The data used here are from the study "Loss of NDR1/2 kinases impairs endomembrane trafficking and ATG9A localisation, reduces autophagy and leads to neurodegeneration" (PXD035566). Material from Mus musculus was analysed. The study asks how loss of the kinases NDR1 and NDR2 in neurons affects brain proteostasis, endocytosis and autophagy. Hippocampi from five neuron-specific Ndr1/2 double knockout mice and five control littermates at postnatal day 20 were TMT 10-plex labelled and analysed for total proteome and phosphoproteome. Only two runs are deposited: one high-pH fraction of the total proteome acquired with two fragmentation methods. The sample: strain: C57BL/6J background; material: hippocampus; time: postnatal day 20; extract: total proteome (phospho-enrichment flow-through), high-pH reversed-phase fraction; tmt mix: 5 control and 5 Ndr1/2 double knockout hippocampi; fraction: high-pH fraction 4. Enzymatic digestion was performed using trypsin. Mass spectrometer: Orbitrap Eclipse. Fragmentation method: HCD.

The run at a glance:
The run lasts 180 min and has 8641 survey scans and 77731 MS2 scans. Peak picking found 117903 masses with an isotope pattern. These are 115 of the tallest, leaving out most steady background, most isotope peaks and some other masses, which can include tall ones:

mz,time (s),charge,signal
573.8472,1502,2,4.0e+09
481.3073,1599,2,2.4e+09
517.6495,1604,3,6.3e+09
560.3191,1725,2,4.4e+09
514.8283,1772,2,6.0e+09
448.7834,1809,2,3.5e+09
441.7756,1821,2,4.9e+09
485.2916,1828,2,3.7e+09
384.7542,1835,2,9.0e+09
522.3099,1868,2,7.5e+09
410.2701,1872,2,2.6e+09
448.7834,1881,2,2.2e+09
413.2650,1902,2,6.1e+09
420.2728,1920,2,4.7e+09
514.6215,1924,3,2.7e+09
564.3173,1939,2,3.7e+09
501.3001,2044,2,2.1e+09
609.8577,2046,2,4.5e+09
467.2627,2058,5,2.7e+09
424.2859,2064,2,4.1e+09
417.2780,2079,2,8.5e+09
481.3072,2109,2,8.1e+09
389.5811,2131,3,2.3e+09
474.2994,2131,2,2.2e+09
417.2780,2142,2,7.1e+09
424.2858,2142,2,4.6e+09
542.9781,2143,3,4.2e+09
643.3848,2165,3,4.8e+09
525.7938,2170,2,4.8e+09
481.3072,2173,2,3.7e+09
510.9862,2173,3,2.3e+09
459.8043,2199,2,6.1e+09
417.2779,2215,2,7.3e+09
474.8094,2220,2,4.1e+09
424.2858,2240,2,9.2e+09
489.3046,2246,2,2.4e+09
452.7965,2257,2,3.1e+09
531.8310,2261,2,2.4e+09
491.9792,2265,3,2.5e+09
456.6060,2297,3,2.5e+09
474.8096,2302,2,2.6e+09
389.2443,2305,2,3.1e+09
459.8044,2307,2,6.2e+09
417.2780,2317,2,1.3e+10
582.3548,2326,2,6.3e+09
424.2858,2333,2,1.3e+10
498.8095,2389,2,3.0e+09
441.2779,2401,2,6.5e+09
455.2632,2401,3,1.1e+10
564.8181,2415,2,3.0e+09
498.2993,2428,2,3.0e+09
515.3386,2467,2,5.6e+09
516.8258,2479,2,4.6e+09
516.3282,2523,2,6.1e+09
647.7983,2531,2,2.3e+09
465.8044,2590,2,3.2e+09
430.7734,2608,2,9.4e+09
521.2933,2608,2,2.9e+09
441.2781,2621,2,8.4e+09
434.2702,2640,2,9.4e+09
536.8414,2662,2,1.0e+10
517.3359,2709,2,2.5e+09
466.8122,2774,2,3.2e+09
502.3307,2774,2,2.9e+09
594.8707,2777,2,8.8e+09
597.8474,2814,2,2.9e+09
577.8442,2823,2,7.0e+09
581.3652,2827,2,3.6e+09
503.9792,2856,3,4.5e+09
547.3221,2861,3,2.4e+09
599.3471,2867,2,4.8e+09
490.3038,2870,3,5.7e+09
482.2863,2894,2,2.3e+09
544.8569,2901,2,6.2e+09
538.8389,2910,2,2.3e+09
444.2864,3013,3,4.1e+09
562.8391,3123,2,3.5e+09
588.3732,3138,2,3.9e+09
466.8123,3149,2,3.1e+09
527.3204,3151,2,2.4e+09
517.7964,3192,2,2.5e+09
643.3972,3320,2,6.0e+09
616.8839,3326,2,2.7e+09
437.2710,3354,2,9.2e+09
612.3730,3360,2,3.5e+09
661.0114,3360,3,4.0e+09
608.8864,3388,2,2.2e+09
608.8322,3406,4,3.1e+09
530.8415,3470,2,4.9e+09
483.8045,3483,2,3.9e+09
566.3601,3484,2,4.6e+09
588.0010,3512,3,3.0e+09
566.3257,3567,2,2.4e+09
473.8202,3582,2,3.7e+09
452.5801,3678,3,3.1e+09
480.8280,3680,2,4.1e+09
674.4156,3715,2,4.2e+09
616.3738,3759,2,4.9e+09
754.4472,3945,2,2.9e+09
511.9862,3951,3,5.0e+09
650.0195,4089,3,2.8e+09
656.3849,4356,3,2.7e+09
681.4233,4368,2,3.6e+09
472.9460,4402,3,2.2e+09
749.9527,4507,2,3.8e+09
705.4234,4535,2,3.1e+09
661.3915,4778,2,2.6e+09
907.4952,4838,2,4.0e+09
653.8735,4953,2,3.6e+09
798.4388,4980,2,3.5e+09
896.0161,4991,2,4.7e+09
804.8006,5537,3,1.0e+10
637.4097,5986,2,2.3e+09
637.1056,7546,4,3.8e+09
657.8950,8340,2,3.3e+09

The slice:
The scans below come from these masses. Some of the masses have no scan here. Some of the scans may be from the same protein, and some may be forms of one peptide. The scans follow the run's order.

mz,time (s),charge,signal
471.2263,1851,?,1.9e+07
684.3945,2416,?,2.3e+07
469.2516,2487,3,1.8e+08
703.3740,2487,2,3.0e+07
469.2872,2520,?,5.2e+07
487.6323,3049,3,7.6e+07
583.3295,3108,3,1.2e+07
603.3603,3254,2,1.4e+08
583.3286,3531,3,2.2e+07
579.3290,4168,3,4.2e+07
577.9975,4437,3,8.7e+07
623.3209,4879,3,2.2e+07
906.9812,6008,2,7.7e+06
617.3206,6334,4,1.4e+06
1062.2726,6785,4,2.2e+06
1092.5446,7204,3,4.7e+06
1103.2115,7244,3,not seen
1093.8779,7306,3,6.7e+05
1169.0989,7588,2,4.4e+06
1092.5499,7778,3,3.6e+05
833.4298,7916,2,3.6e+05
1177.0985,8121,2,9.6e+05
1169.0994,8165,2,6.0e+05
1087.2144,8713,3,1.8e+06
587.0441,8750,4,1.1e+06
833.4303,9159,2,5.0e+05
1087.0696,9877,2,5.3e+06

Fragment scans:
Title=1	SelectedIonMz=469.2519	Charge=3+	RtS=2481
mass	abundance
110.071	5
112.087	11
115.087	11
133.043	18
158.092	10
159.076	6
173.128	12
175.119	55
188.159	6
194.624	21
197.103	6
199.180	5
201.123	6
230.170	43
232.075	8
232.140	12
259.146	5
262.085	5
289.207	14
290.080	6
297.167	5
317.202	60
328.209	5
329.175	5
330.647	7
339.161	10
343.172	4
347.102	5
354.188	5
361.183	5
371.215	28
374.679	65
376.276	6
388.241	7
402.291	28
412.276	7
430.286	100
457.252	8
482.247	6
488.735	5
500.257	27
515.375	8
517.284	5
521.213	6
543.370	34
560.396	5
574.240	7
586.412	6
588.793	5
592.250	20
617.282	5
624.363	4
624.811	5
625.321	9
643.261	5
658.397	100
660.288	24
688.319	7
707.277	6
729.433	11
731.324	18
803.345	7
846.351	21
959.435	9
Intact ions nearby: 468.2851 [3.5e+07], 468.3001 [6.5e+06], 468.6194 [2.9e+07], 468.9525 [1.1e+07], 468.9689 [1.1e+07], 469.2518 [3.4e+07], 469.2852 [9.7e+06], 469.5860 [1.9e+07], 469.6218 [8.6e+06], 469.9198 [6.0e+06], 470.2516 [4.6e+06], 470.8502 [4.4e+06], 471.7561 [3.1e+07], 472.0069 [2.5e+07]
Proposed peptides:
* (+229.16)-SLLDAC(+57.02)EGRR: 99%
From: Spectrin beta chain, non-erythrocytic 1 (Sptbn1, Q62261)
Peak identities:
- 175.12: y1+
- 388.24: y3+
- 194.62: y3++
- 517.28: y4+
- 259.15: y4++
- 339.16: y5++
- 374.68: y6++
- 488.74: y8++
- 317.20: b1+
- 430.29: b2+
- 543.37: b3+
- 658.40: b4+
- 729.43: b5+
- 158.09: y1-NH3+
- 371.22: y3-NH3+
- 500.26: y4-NH3+
- 660.29: y5-NH3+
- 330.65: y5-NH3++
- 731.32: y6-NH3+
- 846.35: y7-NH3+
- 959.44: y8-NH3+
- 412.28: b2-H2O+
- 289.21: a1+
- 402.29: a2+
- 515.38: a3+
- 232.08: int. AC(+57.02)
- 262.09: int. C(+57.02)E-CO
- 290.08: int. C(+57.02)E
- 343.17: int. EGR
- 347.10: int. DAC(+57.02)
- 112.09: R-NH3 immonium
- 133.04: C(cam) immonium
- 230.17: intact tag

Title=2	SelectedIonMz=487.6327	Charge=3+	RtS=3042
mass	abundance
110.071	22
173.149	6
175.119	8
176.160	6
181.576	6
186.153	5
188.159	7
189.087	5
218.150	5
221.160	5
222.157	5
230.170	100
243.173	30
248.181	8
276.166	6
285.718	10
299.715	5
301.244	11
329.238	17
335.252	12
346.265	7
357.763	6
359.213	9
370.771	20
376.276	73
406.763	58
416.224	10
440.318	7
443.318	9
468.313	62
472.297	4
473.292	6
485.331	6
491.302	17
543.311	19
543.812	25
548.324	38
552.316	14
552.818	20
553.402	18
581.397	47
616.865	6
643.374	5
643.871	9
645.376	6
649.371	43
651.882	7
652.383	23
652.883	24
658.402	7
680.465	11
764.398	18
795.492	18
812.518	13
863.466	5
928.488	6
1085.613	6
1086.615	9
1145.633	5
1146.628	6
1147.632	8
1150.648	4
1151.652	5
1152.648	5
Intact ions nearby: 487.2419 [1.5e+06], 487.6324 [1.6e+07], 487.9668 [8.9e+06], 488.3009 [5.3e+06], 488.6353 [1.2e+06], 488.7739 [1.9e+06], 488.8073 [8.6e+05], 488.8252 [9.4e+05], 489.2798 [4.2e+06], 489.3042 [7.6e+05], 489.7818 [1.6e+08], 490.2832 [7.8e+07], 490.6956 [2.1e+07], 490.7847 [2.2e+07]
Proposed peptides:
* (+229.16)-VRLVDTGDK(+229.16): 99%
From: Spectrin beta chain, non-erythrocytic 1 (Sptbn1, Q62261)
Peak identities:
- 376.28: y1+
- 491.30: y2+
- 548.32: y3+
- 649.37: y4+
- 764.40: y5+
- 863.47: y6+
- 329.24: b1+
- 243.17: b2++
- 299.72: b3++
- 812.52: b5+
- 406.76: b5++
- 1085.61: b8+
- 543.31: b8++
- 473.29: y2-H2O+
- 468.31: b2-NH3+
- 581.40: b3-NH3+
- 680.47: b4-NH3+
- 795.49: b5-NH3+
- 301.24: a1+
- 230.17: intact tag
- 543.81: b8++ iso1

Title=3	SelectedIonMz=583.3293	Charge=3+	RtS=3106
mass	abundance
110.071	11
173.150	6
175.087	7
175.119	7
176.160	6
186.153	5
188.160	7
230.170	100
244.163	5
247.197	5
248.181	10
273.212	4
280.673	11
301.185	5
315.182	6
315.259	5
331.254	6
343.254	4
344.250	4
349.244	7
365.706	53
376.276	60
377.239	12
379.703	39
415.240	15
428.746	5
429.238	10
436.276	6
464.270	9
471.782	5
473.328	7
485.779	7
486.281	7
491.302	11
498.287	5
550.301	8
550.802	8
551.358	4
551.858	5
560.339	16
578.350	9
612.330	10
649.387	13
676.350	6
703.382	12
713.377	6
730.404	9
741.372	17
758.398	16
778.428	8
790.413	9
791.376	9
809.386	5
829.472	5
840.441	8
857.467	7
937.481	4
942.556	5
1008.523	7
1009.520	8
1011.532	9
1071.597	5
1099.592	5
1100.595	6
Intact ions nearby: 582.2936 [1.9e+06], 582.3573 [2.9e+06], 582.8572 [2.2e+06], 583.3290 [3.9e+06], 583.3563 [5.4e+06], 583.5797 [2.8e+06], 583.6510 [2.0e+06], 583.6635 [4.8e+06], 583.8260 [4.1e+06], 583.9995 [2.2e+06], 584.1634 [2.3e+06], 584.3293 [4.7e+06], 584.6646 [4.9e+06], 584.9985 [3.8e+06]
Proposed peptides:
* (+229.16)-RENEVLEAW(+15.99)K(+229.16): 90%
From: Spectrin beta chain, non-erythrocytic 1 (Sptbn1, Q62261)
Peak identities:
- 376.28: y1+
- 578.35: y2+
- 649.39: y3+
- 778.43: y4+
- 315.18: b3++
- 758.40: b4+
- 379.70: b4++
- 857.47: b5+
- 429.24: b5++
- 485.78: b6++
- 1099.59: b7+
- 550.30: b7++
- 560.34: y2-H2O+
- 498.29: b2-NH3+
- 612.33: b3-NH3+
- 741.37: b4-NH3+
- 840.44: b5-NH3+
- 730.40: a4+
- 829.47: a5+
- 1071.60: a7+
- 230.17: intact tag
- 486.28: b6++ iso1
- 550.80: b7++ iso1
- 1100.60: b7+ iso1

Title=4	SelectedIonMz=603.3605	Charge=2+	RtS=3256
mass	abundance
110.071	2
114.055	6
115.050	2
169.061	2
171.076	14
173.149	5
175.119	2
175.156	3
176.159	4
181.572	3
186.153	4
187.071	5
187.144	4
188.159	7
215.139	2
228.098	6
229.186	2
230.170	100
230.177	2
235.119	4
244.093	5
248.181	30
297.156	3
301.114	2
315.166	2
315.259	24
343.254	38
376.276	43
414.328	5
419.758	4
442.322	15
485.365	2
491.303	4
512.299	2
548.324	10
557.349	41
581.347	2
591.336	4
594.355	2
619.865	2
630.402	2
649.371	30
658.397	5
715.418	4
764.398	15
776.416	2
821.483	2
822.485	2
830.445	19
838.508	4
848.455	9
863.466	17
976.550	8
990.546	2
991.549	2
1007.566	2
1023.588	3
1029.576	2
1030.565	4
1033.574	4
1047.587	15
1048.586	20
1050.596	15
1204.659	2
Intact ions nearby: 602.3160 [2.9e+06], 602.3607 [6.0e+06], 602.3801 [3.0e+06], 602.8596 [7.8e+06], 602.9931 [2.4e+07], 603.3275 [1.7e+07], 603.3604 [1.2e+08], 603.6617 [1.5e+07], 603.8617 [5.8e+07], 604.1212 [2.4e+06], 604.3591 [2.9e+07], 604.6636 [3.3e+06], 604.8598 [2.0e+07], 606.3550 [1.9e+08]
Against scan 2, this peptide measures about 255.17 Da lighter. Recurring here: scan 2's y1+, y2+, y3+, y4+, y5+ and y6+. Shifted by that mass: that scan's b5+ to 557.35 (b3+ here), b8+ to 830.45 (b6+ here).
Proposed peptides:
* (+229.16)-LVDTGDK(+229.16): 99%
From: Spectrin beta chain, non-erythrocytic 1 (Sptbn1, Q62261)
Peak identities:
- 376.28: y1+
- 491.30: y2+
- 548.32: y3+
- 649.37: y4+
- 764.40: y5+
- 863.47: y6+
- 343.25: b1+
- 442.32: b2+
- 557.35: b3+
- 658.40: b4+
- 715.42: b5+
- 830.45: b6+
- 315.26: a1+
- 414.33: a2+
- 630.40: a4+
- 594.36: prec-H2O++
- 230.17: intact tag

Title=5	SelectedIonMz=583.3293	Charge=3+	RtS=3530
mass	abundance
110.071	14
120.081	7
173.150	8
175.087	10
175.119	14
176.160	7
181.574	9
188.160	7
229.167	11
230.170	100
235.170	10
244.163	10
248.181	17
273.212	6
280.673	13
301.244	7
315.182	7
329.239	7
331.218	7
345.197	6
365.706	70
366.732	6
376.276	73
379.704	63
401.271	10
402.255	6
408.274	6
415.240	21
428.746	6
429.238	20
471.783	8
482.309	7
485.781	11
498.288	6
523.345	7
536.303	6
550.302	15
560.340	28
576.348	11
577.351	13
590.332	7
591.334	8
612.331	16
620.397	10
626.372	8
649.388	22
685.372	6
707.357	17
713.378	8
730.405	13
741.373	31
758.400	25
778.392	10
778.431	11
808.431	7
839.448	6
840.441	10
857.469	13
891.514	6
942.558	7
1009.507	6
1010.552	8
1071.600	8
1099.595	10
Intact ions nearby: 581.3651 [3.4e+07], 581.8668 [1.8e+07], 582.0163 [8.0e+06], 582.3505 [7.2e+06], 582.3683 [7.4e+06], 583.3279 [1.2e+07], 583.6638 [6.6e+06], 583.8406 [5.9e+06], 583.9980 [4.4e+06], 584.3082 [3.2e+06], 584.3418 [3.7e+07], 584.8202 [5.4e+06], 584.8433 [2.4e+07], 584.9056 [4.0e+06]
The same precursor as scan 3, but 7 min later. Shared peaks include scan 3's b5+, b5++, b6++, b7+, b7++, y1+, y3+ and y4+.
Proposed peptides:
* (+229.16)-RENEVLEAW(+15.99)K(+229.16): 75%
* something unlisted: 25%
From: Spectrin beta chain, non-erythrocytic 1 (Sptbn1, Q62261), if the peptide is right
Peak identities:
- 376.28: y1+
- 649.39: y3+
- 778.43: y4+
- 891.51: y5+
- 315.18: b3++
- 758.40: b4+
- 379.70: b4++
- 857.47: b5+
- 429.24: b5++
- 485.78: b6++
- 1099.60: b7+
- 550.30: b7++
- 560.34: y2-H2O+
- 498.29: b2-NH3+
- 612.33: b3-NH3+
- 741.37: b4-NH3+
- 840.44: b5-NH3+
- 730.41: a4+
- 1071.60: a7+
- 230.17: intact tag

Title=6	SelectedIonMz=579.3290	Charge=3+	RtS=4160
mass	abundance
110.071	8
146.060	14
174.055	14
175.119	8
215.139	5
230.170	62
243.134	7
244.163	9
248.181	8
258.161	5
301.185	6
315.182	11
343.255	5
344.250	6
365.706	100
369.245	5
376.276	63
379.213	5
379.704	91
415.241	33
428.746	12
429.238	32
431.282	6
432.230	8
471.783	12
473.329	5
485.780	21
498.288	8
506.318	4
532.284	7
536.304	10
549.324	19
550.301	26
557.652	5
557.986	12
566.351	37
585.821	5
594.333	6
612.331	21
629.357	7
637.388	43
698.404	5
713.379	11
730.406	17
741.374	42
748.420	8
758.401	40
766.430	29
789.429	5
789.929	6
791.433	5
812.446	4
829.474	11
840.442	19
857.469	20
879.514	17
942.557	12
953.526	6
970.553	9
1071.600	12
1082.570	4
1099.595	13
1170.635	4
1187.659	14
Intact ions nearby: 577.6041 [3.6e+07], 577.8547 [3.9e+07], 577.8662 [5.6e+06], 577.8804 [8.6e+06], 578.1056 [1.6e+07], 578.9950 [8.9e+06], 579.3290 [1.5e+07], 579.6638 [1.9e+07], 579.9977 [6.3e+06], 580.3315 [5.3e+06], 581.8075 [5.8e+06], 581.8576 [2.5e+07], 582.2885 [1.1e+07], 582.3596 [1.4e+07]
Against scan 3, the neutral mass is about 12.00 Da lighter. Shared peaks include scan 3's b4+, b4++, b5+, b5++, b6++, b7+, b7++ and y1+. Shifted by that mass: that scan's y2+ to 566.35, y3+ to 637.39, y4+ to 766.43.
Proposed peptides:
* (+229.16)-RENEVLEAW(+3.99)K(+229.16): 90%
From: Spectrin beta chain, non-erythrocytic 1 (Sptbn1, Q62261)
Peak identities:
- 376.28: y1+
- 566.35: y2+
- 637.39: y3+
- 766.43: y4+
- 879.51: y5+
- 258.16: b2++
- 629.36: b3+
- 315.18: b3++
- 758.40: b4+
- 379.70: b4++
- 857.47: b5+
- 429.24: b5++
- 970.55: b6+
- 485.78: b6++
- 1099.60: b7+
- 550.30: b7++
- 1170.64: b8+
- 585.82: b8++
- 549.32: y2-NH3+
- 748.42: y4-H2O+
- 498.29: b2-NH3+
- 612.33: b3-NH3+
- 741.37: b4-NH3+
- 840.44: b5-NH3+
- 953.53: b6-NH3+
- 1082.57: b7-NH3+
- 730.41: a4+
- 829.47: a5+
- 942.56: a6+
- 1071.60: a7+
- 215.14: int. LE-CO
- 243.13: int. LE
- 230.17: intact tag

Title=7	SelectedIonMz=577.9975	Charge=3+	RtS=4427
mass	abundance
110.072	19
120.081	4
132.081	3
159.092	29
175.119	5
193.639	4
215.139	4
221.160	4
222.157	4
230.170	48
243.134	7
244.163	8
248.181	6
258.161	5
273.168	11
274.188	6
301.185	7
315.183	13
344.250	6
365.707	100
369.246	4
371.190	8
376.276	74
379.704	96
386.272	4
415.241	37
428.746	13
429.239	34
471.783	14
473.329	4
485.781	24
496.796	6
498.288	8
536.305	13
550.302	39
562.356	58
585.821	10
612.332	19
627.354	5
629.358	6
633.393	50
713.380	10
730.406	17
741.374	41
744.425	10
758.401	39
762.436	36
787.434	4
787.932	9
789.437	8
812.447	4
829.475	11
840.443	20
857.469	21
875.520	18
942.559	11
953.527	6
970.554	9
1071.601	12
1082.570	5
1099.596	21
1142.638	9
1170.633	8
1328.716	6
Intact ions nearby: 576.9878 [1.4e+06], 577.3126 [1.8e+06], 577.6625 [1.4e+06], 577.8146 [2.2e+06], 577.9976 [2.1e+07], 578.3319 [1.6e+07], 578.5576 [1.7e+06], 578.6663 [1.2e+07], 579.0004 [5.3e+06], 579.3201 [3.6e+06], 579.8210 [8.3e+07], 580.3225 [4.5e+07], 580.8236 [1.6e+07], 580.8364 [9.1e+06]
Against scan 6, the neutral mass is about 3.99 Da lighter. Recurring here: scan 6's b5++, b6+, b6++, b7+, b7++, b8+, b8++ and y1+. Shifted by that mass: scan 6's y2+ to 562.36, y3+ to 633.39, y4+ to 762.44, y5+ to 875.52.
Proposed peptides:
* (+229.16)-RENEVLEAWK(+229.16): 99%
From: Spectrin beta chain, non-erythrocytic 1 (Sptbn1, Q62261)
Peak identities:
- 376.28: y1+
- 562.36: y2+
- 633.39: y3+
- 762.44: y4+
- 875.52: y5+
- 386.27: b1+
- 193.64: b1++
- 258.16: b2++
- 629.36: b3+
- 315.18: b3++
- 758.40: b4+
- 379.70: b4++
- 857.47: b5+
- 429.24: b5++
- 970.55: b6+
- 485.78: b6++
- 1099.60: b7+
- 550.30: b7++
- 1170.63: b8+
- 585.82: b8++
- 273.17: y2-NH3++
- 744.43: y4-H2O+
- 1328.72: y9-H2O+
- 498.29: b2-NH3+
- 612.33: b3-NH3+
- 741.37: b4-NH3+
- 371.19: b4-NH3++
- 840.44: b5-NH3+
- 953.53: b6-NH3+
- 1082.57: b7-NH3+
- 730.41: a4+
- 829.48: a5+
- 942.56: a6+
- 1071.60: a7+
- 1142.64: a8+
- 215.14: int. LE-CO
- 243.13: int. LE
- 159.09: W immonium
- 230.17: intact tag

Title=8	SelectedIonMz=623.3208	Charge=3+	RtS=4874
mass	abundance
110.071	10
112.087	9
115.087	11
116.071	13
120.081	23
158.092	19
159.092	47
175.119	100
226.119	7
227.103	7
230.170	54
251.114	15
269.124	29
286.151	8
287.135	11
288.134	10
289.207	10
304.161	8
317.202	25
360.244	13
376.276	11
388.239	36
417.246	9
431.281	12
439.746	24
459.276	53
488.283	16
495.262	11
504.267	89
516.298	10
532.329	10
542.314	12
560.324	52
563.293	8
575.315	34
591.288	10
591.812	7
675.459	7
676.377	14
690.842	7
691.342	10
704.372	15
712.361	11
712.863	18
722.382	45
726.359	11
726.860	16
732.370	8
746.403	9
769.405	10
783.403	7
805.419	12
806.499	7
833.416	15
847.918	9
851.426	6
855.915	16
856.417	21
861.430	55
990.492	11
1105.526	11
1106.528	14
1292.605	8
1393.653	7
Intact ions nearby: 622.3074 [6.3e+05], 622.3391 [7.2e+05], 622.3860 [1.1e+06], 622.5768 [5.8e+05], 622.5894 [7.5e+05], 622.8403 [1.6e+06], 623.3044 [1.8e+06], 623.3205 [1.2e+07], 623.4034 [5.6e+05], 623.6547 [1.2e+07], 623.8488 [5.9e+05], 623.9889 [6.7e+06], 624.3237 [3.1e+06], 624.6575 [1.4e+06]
Proposed peptides:
* (+229.16)-SAATWDERFSALER: 99%
From: Spectrin beta chain, non-erythrocytic 1 (Sptbn1, Q62261)
Peak identities:
- 175.12: y1+
- 304.16: y2+
- 417.25: y3+
- 488.28: y4+
- 575.32: y5+
- 722.38: y6+
- 439.75: y7++
- 504.27: y8++
- 317.20: b1+
- 388.24: b2+
- 459.28: b3+
- 560.32: b4+
- 746.40: b5+
- 861.43: b6+
- 690.84: b10++
- 726.36: b11++
- 158.09: y1-NH3+
- 286.15: y2-H2O+
- 287.14: y2-NH3+
- 704.37: y6-H2O+
- 495.26: y8-H2O++
- 1105.53: y9-NH3+
- 542.31: b4-H2O+
- 289.21: a1+
- 360.24: a2+
- 431.28: a3+
- 532.33: a4+
- 288.13: int. TW
- 112.09: R-NH3 immonium
- 120.08: F immonium
- 159.09: W immonium
- 230.17: intact tag
- 691.34: b10++ iso1
- 726.86: b11++ iso1
- 1106.53: y9-NH3+ iso1

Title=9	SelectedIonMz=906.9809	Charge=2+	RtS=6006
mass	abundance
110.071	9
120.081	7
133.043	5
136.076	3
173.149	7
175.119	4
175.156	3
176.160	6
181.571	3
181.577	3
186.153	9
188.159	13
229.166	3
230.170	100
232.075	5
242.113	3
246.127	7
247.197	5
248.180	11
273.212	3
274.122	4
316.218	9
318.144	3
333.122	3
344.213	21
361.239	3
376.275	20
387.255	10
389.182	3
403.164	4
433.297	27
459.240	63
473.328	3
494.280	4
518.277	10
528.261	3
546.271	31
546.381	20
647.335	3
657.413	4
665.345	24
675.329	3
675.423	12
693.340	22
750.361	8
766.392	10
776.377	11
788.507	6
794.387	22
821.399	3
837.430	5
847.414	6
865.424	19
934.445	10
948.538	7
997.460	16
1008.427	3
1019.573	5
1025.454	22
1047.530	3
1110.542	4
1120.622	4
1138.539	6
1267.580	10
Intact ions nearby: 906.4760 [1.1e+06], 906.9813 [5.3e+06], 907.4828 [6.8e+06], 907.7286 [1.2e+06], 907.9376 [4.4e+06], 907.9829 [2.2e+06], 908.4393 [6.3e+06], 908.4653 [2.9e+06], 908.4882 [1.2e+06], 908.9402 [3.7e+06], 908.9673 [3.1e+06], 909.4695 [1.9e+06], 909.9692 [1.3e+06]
Proposed peptides:
* (+229.16)-NDSFTAC(+57.02)IELGK(+229.16): 99%
From: Spectrin beta chain, non-erythrocytic 1 (Sptbn1, Q62261)
Peak identities:
- 376.28: y1+
- 433.30: y2+
- 546.38: y3+
- 675.42: y4+
- 788.51: y5+
- 948.54: y6+
- 1019.57: y7+
- 1120.62: y8+
- 344.21: b1+
- 459.24: b2+
- 546.27: b3+
- 693.34: b4+
- 794.39: b5+
- 865.42: b6+
- 1025.45: b7+
- 1138.54: b8+
- 1267.58: b9+
- 657.41: y4-H2O+
- 528.26: b3-H2O+
- 675.33: b4-H2O+
- 776.38: b5-H2O+
- 847.41: b6-H2O+
- 1008.43: b7-NH3+
- 316.22: a1+
- 518.28: a3+
- 665.35: a4+
- 766.39: a5+
- 837.43: a6+
- 997.46: a7+
- 1110.54: a8+
- 232.08: int. AC(+57.02)
- 246.13: int. C(+57.02)I-CO
- 274.12: int. C(+57.02)I
- 333.12: int. TAC(+57.02)
- 403.16: int. C(+57.02)IE
- 120.08: F immonium
- 133.04: C(cam) immonium
- 230.17: intact tag

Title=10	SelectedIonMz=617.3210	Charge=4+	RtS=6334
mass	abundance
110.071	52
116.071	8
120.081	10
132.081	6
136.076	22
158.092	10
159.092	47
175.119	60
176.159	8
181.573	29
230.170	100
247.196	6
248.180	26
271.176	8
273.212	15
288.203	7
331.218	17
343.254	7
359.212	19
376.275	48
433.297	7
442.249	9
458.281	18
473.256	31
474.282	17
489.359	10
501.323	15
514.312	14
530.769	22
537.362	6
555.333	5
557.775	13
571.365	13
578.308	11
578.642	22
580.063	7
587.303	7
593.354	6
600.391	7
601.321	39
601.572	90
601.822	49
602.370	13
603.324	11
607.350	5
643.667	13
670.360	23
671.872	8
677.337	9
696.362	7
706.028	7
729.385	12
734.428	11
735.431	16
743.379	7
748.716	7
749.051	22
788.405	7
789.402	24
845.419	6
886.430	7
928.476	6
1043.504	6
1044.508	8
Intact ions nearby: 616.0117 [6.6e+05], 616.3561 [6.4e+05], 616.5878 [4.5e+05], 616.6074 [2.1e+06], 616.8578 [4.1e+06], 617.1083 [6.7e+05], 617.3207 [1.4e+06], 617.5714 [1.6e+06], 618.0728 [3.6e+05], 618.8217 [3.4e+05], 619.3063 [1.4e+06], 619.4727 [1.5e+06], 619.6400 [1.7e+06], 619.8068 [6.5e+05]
Proposed peptides:
* (+229.16)-EM(+15.99)IDK(+229.16)WEDRWEWLR: 99%
From: Spectrin beta chain, non-erythrocytic 1 (Sptbn1, Q62261)
Peak identities:
- 175.12: y1+
- 288.20: y2+
- 474.28: y3+
- 603.32: y4+
- 789.40: y5+
- 473.26: y6++
- 530.77: y7++
- 578.31: y10+++
- 359.21: b1+
- 158.09: y1-NH3+
- 271.18: y2-NH3+
- 928.48: y6-NH3+
- 1043.50: y7-NH3+
- 442.25: b2-CH4SO+
- 555.33: b3-CH4SO+
- 601.32: b3-H2O+
- 670.36: b4-CH4SO+
- 331.22: a1+
- 159.09: W immonium
- 230.17: intact tag
- 578.64: y10+++ iso1
- 1044.51: y7-NH3+ iso1

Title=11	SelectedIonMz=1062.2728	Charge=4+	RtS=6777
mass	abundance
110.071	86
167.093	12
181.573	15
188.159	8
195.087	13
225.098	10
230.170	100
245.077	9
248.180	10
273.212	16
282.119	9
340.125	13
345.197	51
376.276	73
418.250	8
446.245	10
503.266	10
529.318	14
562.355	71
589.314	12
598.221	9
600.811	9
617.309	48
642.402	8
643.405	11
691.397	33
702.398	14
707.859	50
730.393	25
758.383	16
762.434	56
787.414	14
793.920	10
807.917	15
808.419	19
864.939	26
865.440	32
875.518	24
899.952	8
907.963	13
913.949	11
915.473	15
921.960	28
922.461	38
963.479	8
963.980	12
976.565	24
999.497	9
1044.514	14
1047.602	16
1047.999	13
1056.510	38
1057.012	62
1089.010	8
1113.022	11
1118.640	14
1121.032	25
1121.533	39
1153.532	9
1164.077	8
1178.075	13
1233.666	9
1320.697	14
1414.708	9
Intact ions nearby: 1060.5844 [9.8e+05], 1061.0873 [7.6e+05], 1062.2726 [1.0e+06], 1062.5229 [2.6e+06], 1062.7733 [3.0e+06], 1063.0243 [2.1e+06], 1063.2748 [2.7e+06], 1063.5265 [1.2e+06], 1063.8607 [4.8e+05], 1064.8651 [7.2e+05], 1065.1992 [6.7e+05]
Proposed peptides:
* (+229.16)-DTGNIGQERVDTVNNM(+15.99)ADELINSGHSDAATIAEWK(+229.16): 99%
From: Spectrin beta chain, non-erythrocytic 1 (Sptbn1, Q62261)
Peak identities:
- 376.28: y1+
- 562.36: y2+
- 691.40: y3+
- 762.43: y4+
- 875.52: y5+
- 976.57: y6+
- 1047.60: y7+
- 1118.64: y8+
- 1233.67: y9+
- 1320.70: y10+
- 345.20: b1+
- 446.25: b2+
- 503.27: b3+
- 617.31: b4+
- 730.39: b5+
- 787.41: b6+
- 915.47: b7+
- 1044.51: b8+
- 600.81: b9++
- 1414.71: b11+
- 707.86: b11++
- 758.38: b12++
- 807.92: b13++
- 864.94: b14++
- 921.96: b15++
- 418.25: a2+
- 589.31: a4+
- 702.40: a5+
- 167.09: int. GH-CO
- 195.09: int. GH
- 225.10: int. HS
- 245.08: int. DE
- 282.12: int. SGH
- 340.13: int. HSD
- 110.07: H immonium
- 230.17: intact tag
- 808.42: b13++ iso1
- 865.44: b14++ iso1
- 922.46: b15++ iso1

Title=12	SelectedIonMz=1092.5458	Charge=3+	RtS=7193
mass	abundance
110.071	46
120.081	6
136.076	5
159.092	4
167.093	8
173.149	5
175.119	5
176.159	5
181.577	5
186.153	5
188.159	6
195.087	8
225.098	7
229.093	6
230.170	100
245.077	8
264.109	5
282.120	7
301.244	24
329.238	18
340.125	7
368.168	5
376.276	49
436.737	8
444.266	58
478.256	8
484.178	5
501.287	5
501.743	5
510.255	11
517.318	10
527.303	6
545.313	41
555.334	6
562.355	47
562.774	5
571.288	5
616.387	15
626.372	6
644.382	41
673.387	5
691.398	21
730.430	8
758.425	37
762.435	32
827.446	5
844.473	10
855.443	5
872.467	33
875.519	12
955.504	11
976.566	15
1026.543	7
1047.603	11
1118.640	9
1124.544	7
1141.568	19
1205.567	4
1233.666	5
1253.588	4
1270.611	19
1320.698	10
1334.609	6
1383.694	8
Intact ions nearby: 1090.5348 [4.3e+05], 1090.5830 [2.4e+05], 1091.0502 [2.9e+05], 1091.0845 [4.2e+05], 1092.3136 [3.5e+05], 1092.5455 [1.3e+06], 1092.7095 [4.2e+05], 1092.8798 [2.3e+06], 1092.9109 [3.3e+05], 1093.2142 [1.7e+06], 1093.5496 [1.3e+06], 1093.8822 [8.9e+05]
Against scan 11, this peptide measures about 970.45 Da lighter. Shared peaks include scan 11's y3+, y4+, y5+, y6+, y7+, y8+, y9+ and y10+. Moved by the same mass: scan 11's b11+ to 444.27 (b2+ here).
Proposed peptides:
* (+229.16)-VDTVNNM(+15.99)ADELINSGHSDAATIAEWK(+229.16): 99%
From: Spectrin beta chain, non-erythrocytic 1 (Sptbn1, Q62261)
Peak identities:
- 376.28: y1+
- 562.36: y2+
- 691.40: y3+
- 762.44: y4+
- 875.52: y5+
- 976.57: y6+
- 1047.60: y7+
- 1118.64: y8+
- 1233.67: y9+
- 1320.70: y10+
- 329.24: b1+
- 444.27: b2+
- 545.31: b3+
- 644.38: b4+
- 758.43: b5+
- 872.47: b6+
- 1205.57: b9+
- 1334.61: b10+
- 673.39: y3-H2O+
- 527.30: b3-H2O+
- 626.37: b4-H2O+
- 855.44: b6-NH3+
- 955.50: b7-CH4SO+
- 1026.54: b8-CH4SO+
- 1141.57: b9-CH4SO+
- 1270.61: b10-CH4SO+
- 1383.69: b11-CH4SO+
- 301.24: a1+
- 517.32: a3+
- 616.39: a4+
- 730.43: a5+
- 844.47: a6+
- 167.09: int. GH-CO
- 195.09: int. GH
- 225.10: int. HS
- 229.09: int. NN
- 245.08: int. DE
- 264.11: int. SGH-H2O
- 282.12: int. SGH
- 340.13: int. HSD
- 110.07: H immonium
- 159.09: W immonium
- 230.17: intact tag

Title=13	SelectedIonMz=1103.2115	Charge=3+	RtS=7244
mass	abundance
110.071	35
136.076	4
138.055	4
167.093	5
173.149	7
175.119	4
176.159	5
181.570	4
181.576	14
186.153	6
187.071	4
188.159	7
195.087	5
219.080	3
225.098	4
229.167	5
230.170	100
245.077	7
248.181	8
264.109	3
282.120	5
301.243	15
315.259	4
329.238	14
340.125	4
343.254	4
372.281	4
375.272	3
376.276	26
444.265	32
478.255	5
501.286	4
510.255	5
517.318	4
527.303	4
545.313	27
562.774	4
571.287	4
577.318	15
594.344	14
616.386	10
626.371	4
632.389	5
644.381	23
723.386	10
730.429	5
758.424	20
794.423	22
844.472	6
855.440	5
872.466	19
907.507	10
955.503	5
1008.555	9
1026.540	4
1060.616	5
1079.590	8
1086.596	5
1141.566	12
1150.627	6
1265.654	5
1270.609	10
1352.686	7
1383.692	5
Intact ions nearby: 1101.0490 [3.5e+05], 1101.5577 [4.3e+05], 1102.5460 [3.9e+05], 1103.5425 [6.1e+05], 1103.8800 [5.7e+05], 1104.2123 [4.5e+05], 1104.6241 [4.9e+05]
Compared with scan 12, the neutral mass is about 32.00 Da heavier. The peaks in common include that scan's b1+, b2+, b3+, b4+, b5+, b6+ and y1+. Moved by the same mass: scan 12's y2+ to 594.34, y3+ to 723.39, y4+ to 794.42, y5+ to 907.51, y6+ to 1008.56.
Proposed peptides:
* (+229.16)-VDTVNNM(+15.99)ADELINSGHSDAATIAEW(+31.99)K(+229.16): 90%
From: Spectrin beta chain, non-erythrocytic 1 (Sptbn1, Q62261)
Peak identities:
- 376.28: y1+
- 594.34: y2+
- 723.39: y3+
- 794.42: y4+
- 907.51: y5+
- 1008.56: y6+
- 1079.59: y7+
- 1150.63: y8+
- 1265.65: y9+
- 1352.69: y10+
- 329.24: b1+
- 444.27: b2+
- 545.31: b3+
- 644.38: b4+
- 758.42: b5+
- 872.47: b6+
- 577.32: y2-NH3+
- 527.30: b3-H2O+
- 626.37: b4-H2O+
- 855.44: b6-NH3+
- 955.50: b7-CH4SO+
- 1026.54: b8-CH4SO+
- 1141.57: b9-CH4SO+
- 1270.61: b10-CH4SO+
- 1383.69: b11-CH4SO+
- 301.24: a1+
- 517.32: a3+
- 616.39: a4+
- 730.43: a5+
- 844.47: a6+
- 167.09: int. GH-CO
- 187.07: int. AD
- 195.09: int. GH
- 219.08: int. M(+15.99)A
- 225.10: int. HS
- 245.08: int. DE
- 264.11: int. SGH-H2O
- 282.12: int. SGH
- 340.13: int. HSD
- 110.07: H immonium
- 230.17: intact tag

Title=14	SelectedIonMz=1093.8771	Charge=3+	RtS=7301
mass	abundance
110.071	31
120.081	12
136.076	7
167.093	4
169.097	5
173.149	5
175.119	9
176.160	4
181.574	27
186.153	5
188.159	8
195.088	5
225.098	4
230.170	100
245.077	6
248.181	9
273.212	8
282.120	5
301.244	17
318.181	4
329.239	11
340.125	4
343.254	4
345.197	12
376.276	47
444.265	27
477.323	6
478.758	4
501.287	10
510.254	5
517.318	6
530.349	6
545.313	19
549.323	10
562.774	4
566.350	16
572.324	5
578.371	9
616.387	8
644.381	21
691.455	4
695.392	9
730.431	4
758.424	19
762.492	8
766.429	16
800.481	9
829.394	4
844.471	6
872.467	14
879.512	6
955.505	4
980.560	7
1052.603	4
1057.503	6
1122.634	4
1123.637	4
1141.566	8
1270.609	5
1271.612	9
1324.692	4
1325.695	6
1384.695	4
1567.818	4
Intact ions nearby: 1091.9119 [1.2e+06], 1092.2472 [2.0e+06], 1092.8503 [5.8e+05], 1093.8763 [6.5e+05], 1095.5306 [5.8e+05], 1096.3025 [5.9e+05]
Against scan 12, the neutral mass is about 3.99 Da heavier. Shared peaks include scan 12's b1+, b2+, b3+, b4+, b5+, b6+ and y1+. Moved by the same mass: that scan's y2+ to 566.35, y3+ to 695.39, y4+ to 766.43, y5+ to 879.51, y6+ to 980.56.
Proposed peptides:
* (+229.16)-VDTVNNM(+15.99)ADELINSGHSDAATIAEW(+3.99)K(+229.16): 90%
From: Spectrin beta chain, non-erythrocytic 1 (Sptbn1, Q62261)
Peak identities:
- 376.28: y1+
- 566.35: y2+
- 695.39: y3+
- 766.43: y4+
- 879.51: y5+
- 980.56: y6+
- 1122.63: y8+
- 1324.69: y10+
- 329.24: b1+
- 444.27: b2+
- 545.31: b3+
- 644.38: b4+
- 758.42: b5+
- 872.47: b6+
- 549.32: y2-NH3+
- 955.51: b7-CH4SO+
- 1141.57: b9-CH4SO+
- 1270.61: b10-CH4SO+
- 301.24: a1+
- 517.32: a3+
- 616.39: a4+
- 730.43: a5+
- 844.47: a6+
- 167.09: int. GH-CO
- 195.09: int. GH
- 225.10: int. HS
- 245.08: int. DE
- 282.12: int. SGH
- 340.13: int. HSD
- 110.07: H immonium
- 230.17: intact tag
- 1123.64: y8+ iso1
- 1325.70: y10+ iso1

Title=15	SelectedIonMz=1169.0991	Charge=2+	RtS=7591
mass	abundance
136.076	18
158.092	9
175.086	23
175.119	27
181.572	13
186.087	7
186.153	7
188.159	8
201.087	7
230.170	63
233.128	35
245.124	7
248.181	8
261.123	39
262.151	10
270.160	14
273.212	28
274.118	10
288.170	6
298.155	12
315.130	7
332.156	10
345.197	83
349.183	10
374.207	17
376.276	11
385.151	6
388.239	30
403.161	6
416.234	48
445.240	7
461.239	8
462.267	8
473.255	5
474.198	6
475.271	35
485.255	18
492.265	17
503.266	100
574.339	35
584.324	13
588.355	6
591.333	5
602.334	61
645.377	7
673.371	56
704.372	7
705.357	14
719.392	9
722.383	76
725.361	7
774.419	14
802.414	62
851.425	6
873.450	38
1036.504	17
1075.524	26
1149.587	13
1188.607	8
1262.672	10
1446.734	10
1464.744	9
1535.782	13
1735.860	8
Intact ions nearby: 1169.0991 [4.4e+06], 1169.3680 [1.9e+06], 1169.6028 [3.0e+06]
Proposed peptides:
* (+229.16)-DASVAEAW(+15.99)LLGQEPYLSSR: 90%
From: Spectrin beta chain, non-erythrocytic 1 (Sptbn1, Q62261)
Peak identities:
- 175.12: y1+
- 262.15: y2+
- 349.18: y3+
- 462.27: y4+
- 722.38: y6+
- 851.43: y7+
- 1036.50: y9+
- 1149.59: y10+
- 1262.67: y11+
- 1464.74: y12+
- 1535.78: y13+
- 1735.86: y15+
- 345.20: b1+
- 416.23: b2+
- 503.27: b3+
- 602.33: b4+
- 673.37: b5+
- 802.41: b6+
- 873.45: b7+
- 1075.52: b8+
- 1188.61: b9+
- 158.09: y1-NH3+
- 245.12: y2-NH3+
- 332.16: y3-NH3+
- 445.24: y4-NH3+
- 704.37: y6-H2O+
- 705.36: y6-NH3+
- 1446.73: y12-H2O+
- 485.26: b3-H2O+
- 584.32: b4-H2O+
- 388.24: a2+
- 475.27: a3+
- 574.34: a4+
- 645.38: a5+
- 774.42: a6+
- 186.09: int. GQ
- 201.09: int. AE
- 233.13: int. PY-CO
- 261.12: int. PY
- 274.12: int. AW(+15.99)
- 315.13: int. GQE
- 374.21: int. PYL
- 385.15: int. EAW(+15.99)-H2O
- 403.16: int. EAW(+15.99)
- 461.24: int. PYLS
- 474.20: int. AEAW(+15.99)
- 136.08: Y immonium
- 230.17: intact tag

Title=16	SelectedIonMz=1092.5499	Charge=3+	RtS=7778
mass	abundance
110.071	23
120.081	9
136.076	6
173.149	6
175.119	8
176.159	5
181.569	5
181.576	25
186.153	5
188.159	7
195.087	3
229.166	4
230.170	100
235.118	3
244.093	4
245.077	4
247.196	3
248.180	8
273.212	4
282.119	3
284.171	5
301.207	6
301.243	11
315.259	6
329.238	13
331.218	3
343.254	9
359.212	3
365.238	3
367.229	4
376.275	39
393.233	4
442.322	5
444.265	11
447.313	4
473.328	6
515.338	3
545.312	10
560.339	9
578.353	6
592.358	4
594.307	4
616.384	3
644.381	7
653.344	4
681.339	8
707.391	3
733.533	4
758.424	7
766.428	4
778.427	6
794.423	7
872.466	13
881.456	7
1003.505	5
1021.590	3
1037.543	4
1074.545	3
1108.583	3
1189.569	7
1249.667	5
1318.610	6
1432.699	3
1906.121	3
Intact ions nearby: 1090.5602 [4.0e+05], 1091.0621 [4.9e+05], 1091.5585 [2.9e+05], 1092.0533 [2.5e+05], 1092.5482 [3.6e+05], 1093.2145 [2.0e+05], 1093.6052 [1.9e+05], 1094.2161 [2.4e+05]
The same precursor as scan 12, but 10 min later. A modification may sit on another residue here, which would move the fragments between the two sites. Shared peaks include scan 12's b1+, b2+, b3+, b4+, b5+, b6+ and y1+.
Proposed peptides:
* (+229.16)-VDTVNNMADELINSGHSDAATIAEW(+15.99)K(+229.16): 90%
From: Spectrin beta chain, non-erythrocytic 1 (Sptbn1, Q62261)
Peak identities:
- 376.28: y1+
- 578.35: y2+
- 707.39: y3+
- 778.43: y4+
- 1249.67: y9+
- 329.24: b1+
- 444.27: b2+
- 545.31: b3+
- 644.38: b4+
- 758.42: b5+
- 872.47: b6+
- 1003.51: b7+
- 1074.55: b8+
- 1189.57: b9+
- 1318.61: b10+
- 560.34: y2-H2O+
- 301.24: a1+
- 616.38: a4+
- 282.12: int. SGH
- 110.07: H immonium
- 230.17: intact tag

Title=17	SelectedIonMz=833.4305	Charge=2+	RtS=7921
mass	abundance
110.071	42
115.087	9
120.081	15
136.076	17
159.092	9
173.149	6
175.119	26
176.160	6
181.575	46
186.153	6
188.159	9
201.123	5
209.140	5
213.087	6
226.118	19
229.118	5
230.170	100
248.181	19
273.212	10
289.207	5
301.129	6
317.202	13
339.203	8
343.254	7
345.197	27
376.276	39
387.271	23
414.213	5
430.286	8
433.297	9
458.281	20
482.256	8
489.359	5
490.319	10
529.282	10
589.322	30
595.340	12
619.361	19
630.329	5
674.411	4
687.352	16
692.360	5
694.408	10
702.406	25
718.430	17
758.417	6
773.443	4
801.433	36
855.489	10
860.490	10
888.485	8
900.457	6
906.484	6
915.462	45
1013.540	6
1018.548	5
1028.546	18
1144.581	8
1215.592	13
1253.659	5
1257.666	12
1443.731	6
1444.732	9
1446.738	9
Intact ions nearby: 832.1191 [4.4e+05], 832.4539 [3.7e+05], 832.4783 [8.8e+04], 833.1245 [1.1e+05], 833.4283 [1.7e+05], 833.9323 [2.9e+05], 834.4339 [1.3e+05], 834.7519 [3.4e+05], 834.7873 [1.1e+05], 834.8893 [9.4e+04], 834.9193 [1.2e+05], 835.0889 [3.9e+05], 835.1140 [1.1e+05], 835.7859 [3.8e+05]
Proposed peptides:
* (+229.16)-DLMLWM(+15.99)EDVIR: 99%
From: Spectrin beta chain, non-erythrocytic 1 (Sptbn1, Q62261)
Peak identities:
- 175.12: y1+
- 387.27: y3+
- 345.20: b1+
- 458.28: b2+
- 589.32: b3+
- 702.41: b4+
- 888.49: b5+
- 900.46: y7-CH4SO+
- 1013.54: y8-CH4SO+
- 1144.58: y9-CH4SO+
- 1257.67: y10-CH4SO+
- 1215.59: b8-CH4SO+
- 317.20: a1+
- 430.29: a2+
- 674.41: a4+
- 860.49: a5+
- 801.43: prec-CH4SO++
- 159.09: W immonium
- 230.17: intact tag
Further peaks fit a co-eluting peptide: (+229.16)-SPDTGLDLPQLLYHVENK(+229.16) (3+), giving y1+ 376.28, y2+ 490.32, b3+ 529.28, y3+ 619.36, b4+ 630.33, b5+ 687.35, y4+ 718.43, y5+ 855.49, b7+ 915.46, y6+ 1018.55, b8+ 1028.55, b10+ 1253.66

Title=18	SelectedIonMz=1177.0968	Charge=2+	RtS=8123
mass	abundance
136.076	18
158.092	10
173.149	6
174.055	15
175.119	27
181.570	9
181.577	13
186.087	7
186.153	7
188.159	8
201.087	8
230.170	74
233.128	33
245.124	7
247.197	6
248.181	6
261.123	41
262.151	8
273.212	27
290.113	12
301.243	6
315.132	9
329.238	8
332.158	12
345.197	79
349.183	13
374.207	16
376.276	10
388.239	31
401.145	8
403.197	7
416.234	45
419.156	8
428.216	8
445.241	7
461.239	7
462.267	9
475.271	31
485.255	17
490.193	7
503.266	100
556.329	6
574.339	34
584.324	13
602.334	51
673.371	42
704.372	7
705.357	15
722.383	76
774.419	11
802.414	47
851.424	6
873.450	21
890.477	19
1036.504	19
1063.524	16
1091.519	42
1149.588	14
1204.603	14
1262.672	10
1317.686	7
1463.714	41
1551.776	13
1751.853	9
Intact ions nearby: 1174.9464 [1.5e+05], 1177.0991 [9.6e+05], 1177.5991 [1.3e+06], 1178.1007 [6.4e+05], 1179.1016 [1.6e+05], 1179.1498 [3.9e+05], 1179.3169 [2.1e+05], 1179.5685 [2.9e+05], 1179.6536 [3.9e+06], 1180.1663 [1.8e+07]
Against scan 15, this peptide measures about 16.00 Da heavier. Recurring here: scan 15's y2+, y3+, y4+, y6+, y7+, y9+, y10+ and y11+. Moved by the same mass: that scan's b8+ to 1091.52, b9+ to 1204.60, y13+ to 1551.78, y15+ to 1751.85.
Proposed peptides:
* (+229.16)-DASVAEAW(+31.99)LLGQEPYLSSR: 90%
From: Spectrin beta chain, non-erythrocytic 1 (Sptbn1, Q62261)
Peak identities:
- 175.12: y1+
- 262.15: y2+
- 349.18: y3+
- 462.27: y4+
- 722.38: y6+
- 851.42: y7+
- 1036.50: y9+
- 1149.59: y10+
- 1262.67: y11+
- 1551.78: y13+
- 1751.85: y15+
- 345.20: b1+
- 416.23: b2+
- 503.27: b3+
- 602.33: b4+
- 673.37: b5+
- 802.41: b6+
- 873.45: b7+
- 1091.52: b8+
- 1204.60: b9+
- 1317.69: b10+
- 158.09: y1-NH3+
- 245.12: y2-NH3+
- 332.16: y3-NH3+
- 445.24: y4-NH3+
- 704.37: y6-H2O+
- 705.36: y6-NH3+
- 1463.71: y12-NH3+
- 485.26: b3-H2O+
- 584.32: b4-H2O+
- 388.24: a2+
- 475.27: a3+
- 574.34: a4+
- 774.42: a6+
- 1063.52: a8+
- 186.09: int. GQ
- 201.09: int. AE
- 233.13: int. PY-CO
- 261.12: int. PY
- 290.11: int. AW(+31.99)
- 315.13: int. GQE
- 374.21: int. PYL
- 401.15: int. EAW(+31.99)-H2O
- 403.20: int. AW(+31.99)L
- 419.16: int. EAW(+31.99)
- 428.22: int. LGQE
- 461.24: int. PYLS
- 490.19: int. AEAW(+31.99)
- 136.08: Y immonium
- 230.17: intact tag

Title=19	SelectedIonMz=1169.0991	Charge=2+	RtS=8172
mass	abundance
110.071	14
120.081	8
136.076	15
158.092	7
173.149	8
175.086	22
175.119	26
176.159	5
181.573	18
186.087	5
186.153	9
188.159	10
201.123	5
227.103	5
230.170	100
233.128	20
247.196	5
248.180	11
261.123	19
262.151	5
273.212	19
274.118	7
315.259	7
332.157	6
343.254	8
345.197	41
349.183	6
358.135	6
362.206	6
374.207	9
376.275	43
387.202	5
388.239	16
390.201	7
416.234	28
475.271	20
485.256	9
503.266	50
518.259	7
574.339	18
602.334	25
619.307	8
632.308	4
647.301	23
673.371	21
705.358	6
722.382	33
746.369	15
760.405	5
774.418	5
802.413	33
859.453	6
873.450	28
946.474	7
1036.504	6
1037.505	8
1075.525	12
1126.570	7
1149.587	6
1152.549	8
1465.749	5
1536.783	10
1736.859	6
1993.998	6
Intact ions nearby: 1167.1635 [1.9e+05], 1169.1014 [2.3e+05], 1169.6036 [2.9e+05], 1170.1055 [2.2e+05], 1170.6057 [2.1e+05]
The same precursor as scan 15, but 10 min later. The peaks in common include that scan's b7+, b8+, y1+, y2+, y3+, y6+, y9+ and y10+.
Proposed peptides:
* (+229.16)-DASVAEAW(+15.99)LLGQEPYLSSR: 90%
From: Spectrin beta chain, non-erythrocytic 1 (Sptbn1, Q62261)
Peak identities:
- 175.12: y1+
- 262.15: y2+
- 349.18: y3+
- 722.38: y6+
- 1036.50: y9+
- 1149.59: y10+
- 345.20: b1+
- 416.23: b2+
- 503.27: b3+
- 602.33: b4+
- 673.37: b5+
- 802.41: b6+
- 873.45: b7+
- 1075.53: b8+
- 158.09: y1-NH3+
- 332.16: y3-NH3+
- 705.36: y6-NH3+
- 485.26: b3-H2O+
- 388.24: a2+
- 475.27: a3+
- 574.34: a4+
- 774.42: a6+
- 186.09: int. GQ
- 201.12: int. LS
- 227.10: int. EP
- 233.13: int. PY-CO
- 261.12: int. PY
- 274.12: int. AW(+15.99)
- 374.21: int. PYL
- 387.20: int. AW(+15.99)L
- 136.08: Y immonium
- 230.17: intact tag
- 1037.51: y9+ iso1

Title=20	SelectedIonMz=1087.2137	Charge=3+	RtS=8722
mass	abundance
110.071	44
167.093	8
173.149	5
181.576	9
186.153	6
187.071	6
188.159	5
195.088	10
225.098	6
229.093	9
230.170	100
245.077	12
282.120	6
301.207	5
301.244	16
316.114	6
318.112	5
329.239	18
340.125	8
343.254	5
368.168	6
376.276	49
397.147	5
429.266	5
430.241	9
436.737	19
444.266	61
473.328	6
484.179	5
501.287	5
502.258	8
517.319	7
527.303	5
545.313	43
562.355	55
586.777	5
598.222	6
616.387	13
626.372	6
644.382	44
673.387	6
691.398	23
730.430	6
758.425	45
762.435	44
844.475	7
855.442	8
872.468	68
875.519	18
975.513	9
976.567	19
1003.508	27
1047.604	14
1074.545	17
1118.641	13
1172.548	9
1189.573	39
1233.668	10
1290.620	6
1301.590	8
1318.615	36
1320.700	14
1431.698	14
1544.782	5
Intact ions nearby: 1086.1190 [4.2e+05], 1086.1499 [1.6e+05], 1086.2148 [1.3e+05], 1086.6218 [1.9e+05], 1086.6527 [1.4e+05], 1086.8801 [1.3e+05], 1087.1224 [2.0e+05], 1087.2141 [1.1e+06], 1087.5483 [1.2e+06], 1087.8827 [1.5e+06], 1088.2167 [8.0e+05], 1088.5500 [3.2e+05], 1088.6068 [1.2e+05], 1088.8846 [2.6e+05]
Relative to scan 12, the neutral mass is about 16.00 Da lighter. The peaks in common include scan 12's y3+, y4+, y5+, y6+, y7+, y8+, y9+ and y10+. Moved by the same mass: that scan's b9+ to 1189.57, b10+ to 1318.62.
Proposed peptides:
* (+229.16)-VDTVNNMADELINSGHSDAATIAEWK(+229.16): 99%
From: Spectrin beta chain, non-erythrocytic 1 (Sptbn1, Q62261)
Peak identities:
- 376.28: y1+
- 562.36: y2+
- 691.40: y3+
- 762.44: y4+
- 875.52: y5+
- 976.57: y6+
- 1047.60: y7+
- 1118.64: y8+
- 1233.67: y9+
- 1320.70: y10+
- 329.24: b1+
- 444.27: b2+
- 545.31: b3+
- 644.38: b4+
- 758.43: b5+
- 872.47: b6+
- 1003.51: b7+
- 1074.55: b8+
- 1189.57: b9+
- 1318.62: b10+
- 1431.70: b11+
- 1544.78: b12+
- 673.39: y3-H2O+
- 527.30: b3-H2O+
- 626.37: b4-H2O+
- 855.44: b6-NH3+
- 1172.55: b9-NH3+
- 1301.59: b10-NH3+
- 301.24: a1+
- 517.32: a3+
- 616.39: a4+
- 730.43: a5+
- 844.48: a6+
- 975.51: a7+
- 1290.62: a10+
- 167.09: int. GH-CO
- 187.07: int. AD
- 195.09: int. GH
- 225.10: int. HS
- 229.09: int. NN
- 245.08: int. DE
- 282.12: int. SGH
- 316.11: int. ADE
- 318.11: int. MAD
- 340.13: int. HSD
- 397.15: int. GHSD
- 110.07: H immonium
- 230.17: intact tag

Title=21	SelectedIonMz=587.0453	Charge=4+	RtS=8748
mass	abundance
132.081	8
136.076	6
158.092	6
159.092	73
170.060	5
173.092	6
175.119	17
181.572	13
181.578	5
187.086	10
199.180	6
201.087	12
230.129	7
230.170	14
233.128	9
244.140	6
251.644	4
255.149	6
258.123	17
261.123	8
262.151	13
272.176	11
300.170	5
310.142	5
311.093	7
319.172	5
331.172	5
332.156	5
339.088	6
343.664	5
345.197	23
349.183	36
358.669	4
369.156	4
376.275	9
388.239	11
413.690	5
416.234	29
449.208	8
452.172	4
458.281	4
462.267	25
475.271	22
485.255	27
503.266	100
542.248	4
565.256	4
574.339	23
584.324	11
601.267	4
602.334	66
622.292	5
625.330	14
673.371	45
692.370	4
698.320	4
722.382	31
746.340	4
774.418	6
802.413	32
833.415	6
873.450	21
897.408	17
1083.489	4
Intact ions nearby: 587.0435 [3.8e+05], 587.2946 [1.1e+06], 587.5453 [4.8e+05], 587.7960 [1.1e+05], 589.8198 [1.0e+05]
Relative to scan 15, this peptide measures about 7.97 Da heavier. Recurring here: that scan's b3+, b4+, b5+, y1+, y2+, y3+, y4+ and y6+. Moved by the same mass: that scan's b8+ to 1083.49.
Proposed peptides:
* (+229.16)-DASVAEAWLLGQEPYLSSR, carrying an aluminium ion in place of three protons (+23.958 Da) at an undetermined site: 90%
From: Spectrin beta chain, non-erythrocytic 1 (Sptbn1, Q62261)
Peak identities:
- 175.12: y1+
- 262.15: y2+
- 349.18: y3+
- 462.27: y4+
- 625.33: y5+
- 722.38: y6+
- 345.20: b1+
- 416.23: b2+
- 503.27: b3+
- 602.33: b4+
- 673.37: b5+
- 897.41: b7+
- 1083.49: b8+
- 158.09: y1-NH3+
- 244.14: y2-H2O+
- 331.17: y3-H2O+
- 332.16: y3-NH3+
- 833.42: y7-H2O+
- 485.26: b3-H2O+
- 584.32: b4-H2O+
- 388.24: a2+
- 475.27: a3+
- 574.34: a4+
- 230.13: int. AW-CO
- 233.13: int. PY-CO
- 258.12: int. AW
- 261.12: int. PY
- 272.18: int. WL-CO
- 300.17: int. WL
- 136.08: Y immonium
- 159.09: W immonium
- 230.17: intact tag

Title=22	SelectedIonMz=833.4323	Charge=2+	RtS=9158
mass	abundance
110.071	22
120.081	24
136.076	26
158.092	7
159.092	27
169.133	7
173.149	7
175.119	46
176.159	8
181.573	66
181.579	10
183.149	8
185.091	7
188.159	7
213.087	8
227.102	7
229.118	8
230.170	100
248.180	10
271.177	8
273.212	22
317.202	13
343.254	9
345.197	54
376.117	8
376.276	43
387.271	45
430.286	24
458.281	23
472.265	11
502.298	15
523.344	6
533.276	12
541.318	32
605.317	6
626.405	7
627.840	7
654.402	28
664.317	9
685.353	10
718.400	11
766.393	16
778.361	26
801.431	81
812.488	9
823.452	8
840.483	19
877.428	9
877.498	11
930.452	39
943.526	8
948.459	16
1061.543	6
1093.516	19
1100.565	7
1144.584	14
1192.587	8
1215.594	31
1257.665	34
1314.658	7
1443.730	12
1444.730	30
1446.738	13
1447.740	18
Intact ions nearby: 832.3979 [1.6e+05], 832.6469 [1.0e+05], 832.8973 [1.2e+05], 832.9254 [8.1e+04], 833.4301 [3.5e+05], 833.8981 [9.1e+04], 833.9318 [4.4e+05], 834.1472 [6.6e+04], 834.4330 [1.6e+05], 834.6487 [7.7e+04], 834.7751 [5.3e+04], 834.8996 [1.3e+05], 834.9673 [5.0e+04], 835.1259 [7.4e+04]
Same precursor as scan 17, but 21 min later. A modification may sit on another residue here, which would move the fragments between the two sites. The peaks in common include that scan's b1+, b2+, y1+ and y3+.
Proposed peptides:
* (+229.16)-DLM(+15.99)LWMEDVIR: 99%
From: Spectrin beta chain, non-erythrocytic 1 (Sptbn1, Q62261)
Peak identities:
- 175.12: y1+
- 387.27: y3+
- 502.30: y4+
- 948.46: y7+
- 1061.54: y8+
- 345.20: b1+
- 458.28: b2+
- 605.32: b3+
- 718.40: b4+
- 158.09: y1-NH3+
- 271.18: y2-NH3+
- 930.45: y7-H2O+
- 1144.58: y9-CH4SO+
- 1257.67: y10-CH4SO+
- 541.32: b3-CH4SO+
- 654.40: b4-CH4SO+
- 840.48: b5-CH4SO+
- 1100.57: b7-CH4SO+
- 1215.59: b8-CH4SO+
- 1314.66: b9-CH4SO+
- 317.20: a1+
- 430.29: a2+
- 801.43: prec-CH4SO++
- 376.12: int. MED
- 159.09: W immonium
- 230.17: intact tag

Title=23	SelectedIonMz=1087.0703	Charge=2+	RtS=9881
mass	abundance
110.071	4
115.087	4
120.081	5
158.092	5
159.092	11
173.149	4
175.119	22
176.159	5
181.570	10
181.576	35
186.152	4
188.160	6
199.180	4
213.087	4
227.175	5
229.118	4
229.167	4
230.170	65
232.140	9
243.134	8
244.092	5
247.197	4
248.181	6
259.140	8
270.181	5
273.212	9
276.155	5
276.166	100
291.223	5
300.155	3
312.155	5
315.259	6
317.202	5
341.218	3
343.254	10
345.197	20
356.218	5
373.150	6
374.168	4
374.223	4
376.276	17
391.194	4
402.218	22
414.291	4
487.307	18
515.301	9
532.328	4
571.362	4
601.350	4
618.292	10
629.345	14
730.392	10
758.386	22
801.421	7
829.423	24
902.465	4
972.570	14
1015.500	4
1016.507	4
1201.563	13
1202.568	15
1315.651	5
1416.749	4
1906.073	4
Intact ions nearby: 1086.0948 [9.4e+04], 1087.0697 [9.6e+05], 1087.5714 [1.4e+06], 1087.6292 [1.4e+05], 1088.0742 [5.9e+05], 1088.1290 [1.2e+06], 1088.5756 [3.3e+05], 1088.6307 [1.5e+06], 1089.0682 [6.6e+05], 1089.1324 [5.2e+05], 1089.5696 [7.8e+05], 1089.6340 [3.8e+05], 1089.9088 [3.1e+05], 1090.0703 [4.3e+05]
Proposed peptides:
* (+229.16)-DGLNEAWADLLELIDTR: 99%
From: Spectrin beta chain, non-erythrocytic 1 (Sptbn1, Q62261)
Peak identities:
- 175.12: y1+
- 276.17: y2+
- 391.19: y3+
- 972.57: y8+
- 345.20: b1+
- 402.22: b2+
- 515.30: b3+
- 629.35: b4+
- 758.39: b5+
- 829.42: b6+
- 1015.50: b7+
- 1201.56: b9+
- 158.09: y1-NH3+
- 259.14: y2-NH3+
- 374.17: y3-NH3+
- 317.20: a1+
- 374.22: a2+
- 487.31: a3+
- 601.35: a4+
- 730.39: a5+
- 199.18: int. LL-CO
- 227.18: int. LL
- 229.12: int. DL
- 243.13: int. LE
- 244.09: int. NE
- 300.16: int. ADL
- 356.22: int. LLE
- 373.15: int. WAD
- 159.09: W immonium
- 230.17: intact tag
- 1016.51: b7+ iso1
- 1202.57: b9+ iso1

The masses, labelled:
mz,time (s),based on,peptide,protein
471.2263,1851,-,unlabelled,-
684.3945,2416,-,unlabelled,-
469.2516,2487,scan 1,(+229.16)-SLLDAC(+57.02)EGRR,Sptbn1
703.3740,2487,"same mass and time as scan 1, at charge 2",(+229.16)-SLLDAC(+57.02)EGRR,Sptbn1
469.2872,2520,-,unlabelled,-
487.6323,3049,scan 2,(+229.16)-VRLVDTGDK(+229.16),Sptbn1
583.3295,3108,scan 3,(+229.16)-RENEVLEAW(+15.99)K(+229.16),Sptbn1
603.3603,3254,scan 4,(+229.16)-LVDTGDK(+229.16),Sptbn1
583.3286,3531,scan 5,(+229.16)-RENEVLEAW(+15.99)K(+229.16) (uncertain),"Sptbn1, if the peptide is right"
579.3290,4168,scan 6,(+229.16)-RENEVLEAW(+3.99)K(+229.16),Sptbn1
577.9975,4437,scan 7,(+229.16)-RENEVLEAWK(+229.16),Sptbn1
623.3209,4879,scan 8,(+229.16)-SAATWDERFSALER,Sptbn1
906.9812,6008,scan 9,(+229.16)-NDSFTAC(+57.02)IELGK(+229.16),Sptbn1
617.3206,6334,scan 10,(+229.16)-EM(+15.99)IDK(+229.16)WEDRWEWLR,Sptbn1
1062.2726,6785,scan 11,(+229.16)-DTGNIGQERVDTVNNM(+15.99)ADELINSGHSDAATIAEWK(+229.16),Sptbn1
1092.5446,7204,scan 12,(+229.16)-VDTVNNM(+15.99)ADELINSGHSDAATIAEWK(+229.16),Sptbn1
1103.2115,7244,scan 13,(+229.16)-VDTVNNM(+15.99)ADELINSGHSDAATIAEW(+31.99)K(+229.16),Sptbn1
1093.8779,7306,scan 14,(+229.16)-VDTVNNM(+15.99)ADELINSGHSDAATIAEW(+3.99)K(+229.16),Sptbn1
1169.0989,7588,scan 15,(+229.16)-DASVAEAW(+15.99)LLGQEPYLSSR,Sptbn1
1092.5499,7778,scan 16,(+229.16)-VDTVNNMADELINSGHSDAATIAEW(+15.99)K(+229.16),Sptbn1
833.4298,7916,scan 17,(+229.16)-DLMLWM(+15.99)EDVIR,Sptbn1
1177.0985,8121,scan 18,(+229.16)-DASVAEAW(+31.99)LLGQEPYLSSR,Sptbn1
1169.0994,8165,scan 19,(+229.16)-DASVAEAW(+15.99)LLGQEPYLSSR,Sptbn1
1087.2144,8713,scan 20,(+229.16)-VDTVNNMADELINSGHSDAATIAEWK(+229.16),Sptbn1
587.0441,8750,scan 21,"(+229.16)-DASVAEAWLLGQEPYLSSR plus an aluminium ion in place of three protons (+23.958 Da), site not determined",Sptbn1
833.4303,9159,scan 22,(+229.16)-DLM(+15.99)LWMEDVIR,Sptbn1
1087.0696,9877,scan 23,(+229.16)-DGLNEAWADLLELIDTR,Sptbn1

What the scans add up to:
- Scans 1, 2, 3, 4, 6, 7, 8, 9, 10, 11, 12, 13, 14, 15, 16, 17, 18, 19, 20, 21, 22 and 23: 12 peptides of Spectrin beta chain, non-erythrocytic 1 (Sptbn1, Q62261). These scans cover residues 1746-1797, 1885-1913, 1922-1932, 1964-1975, 2001-2014, 2025-2043 and 2065-2078 of its 2363 residues. Scan 5 may belong here too.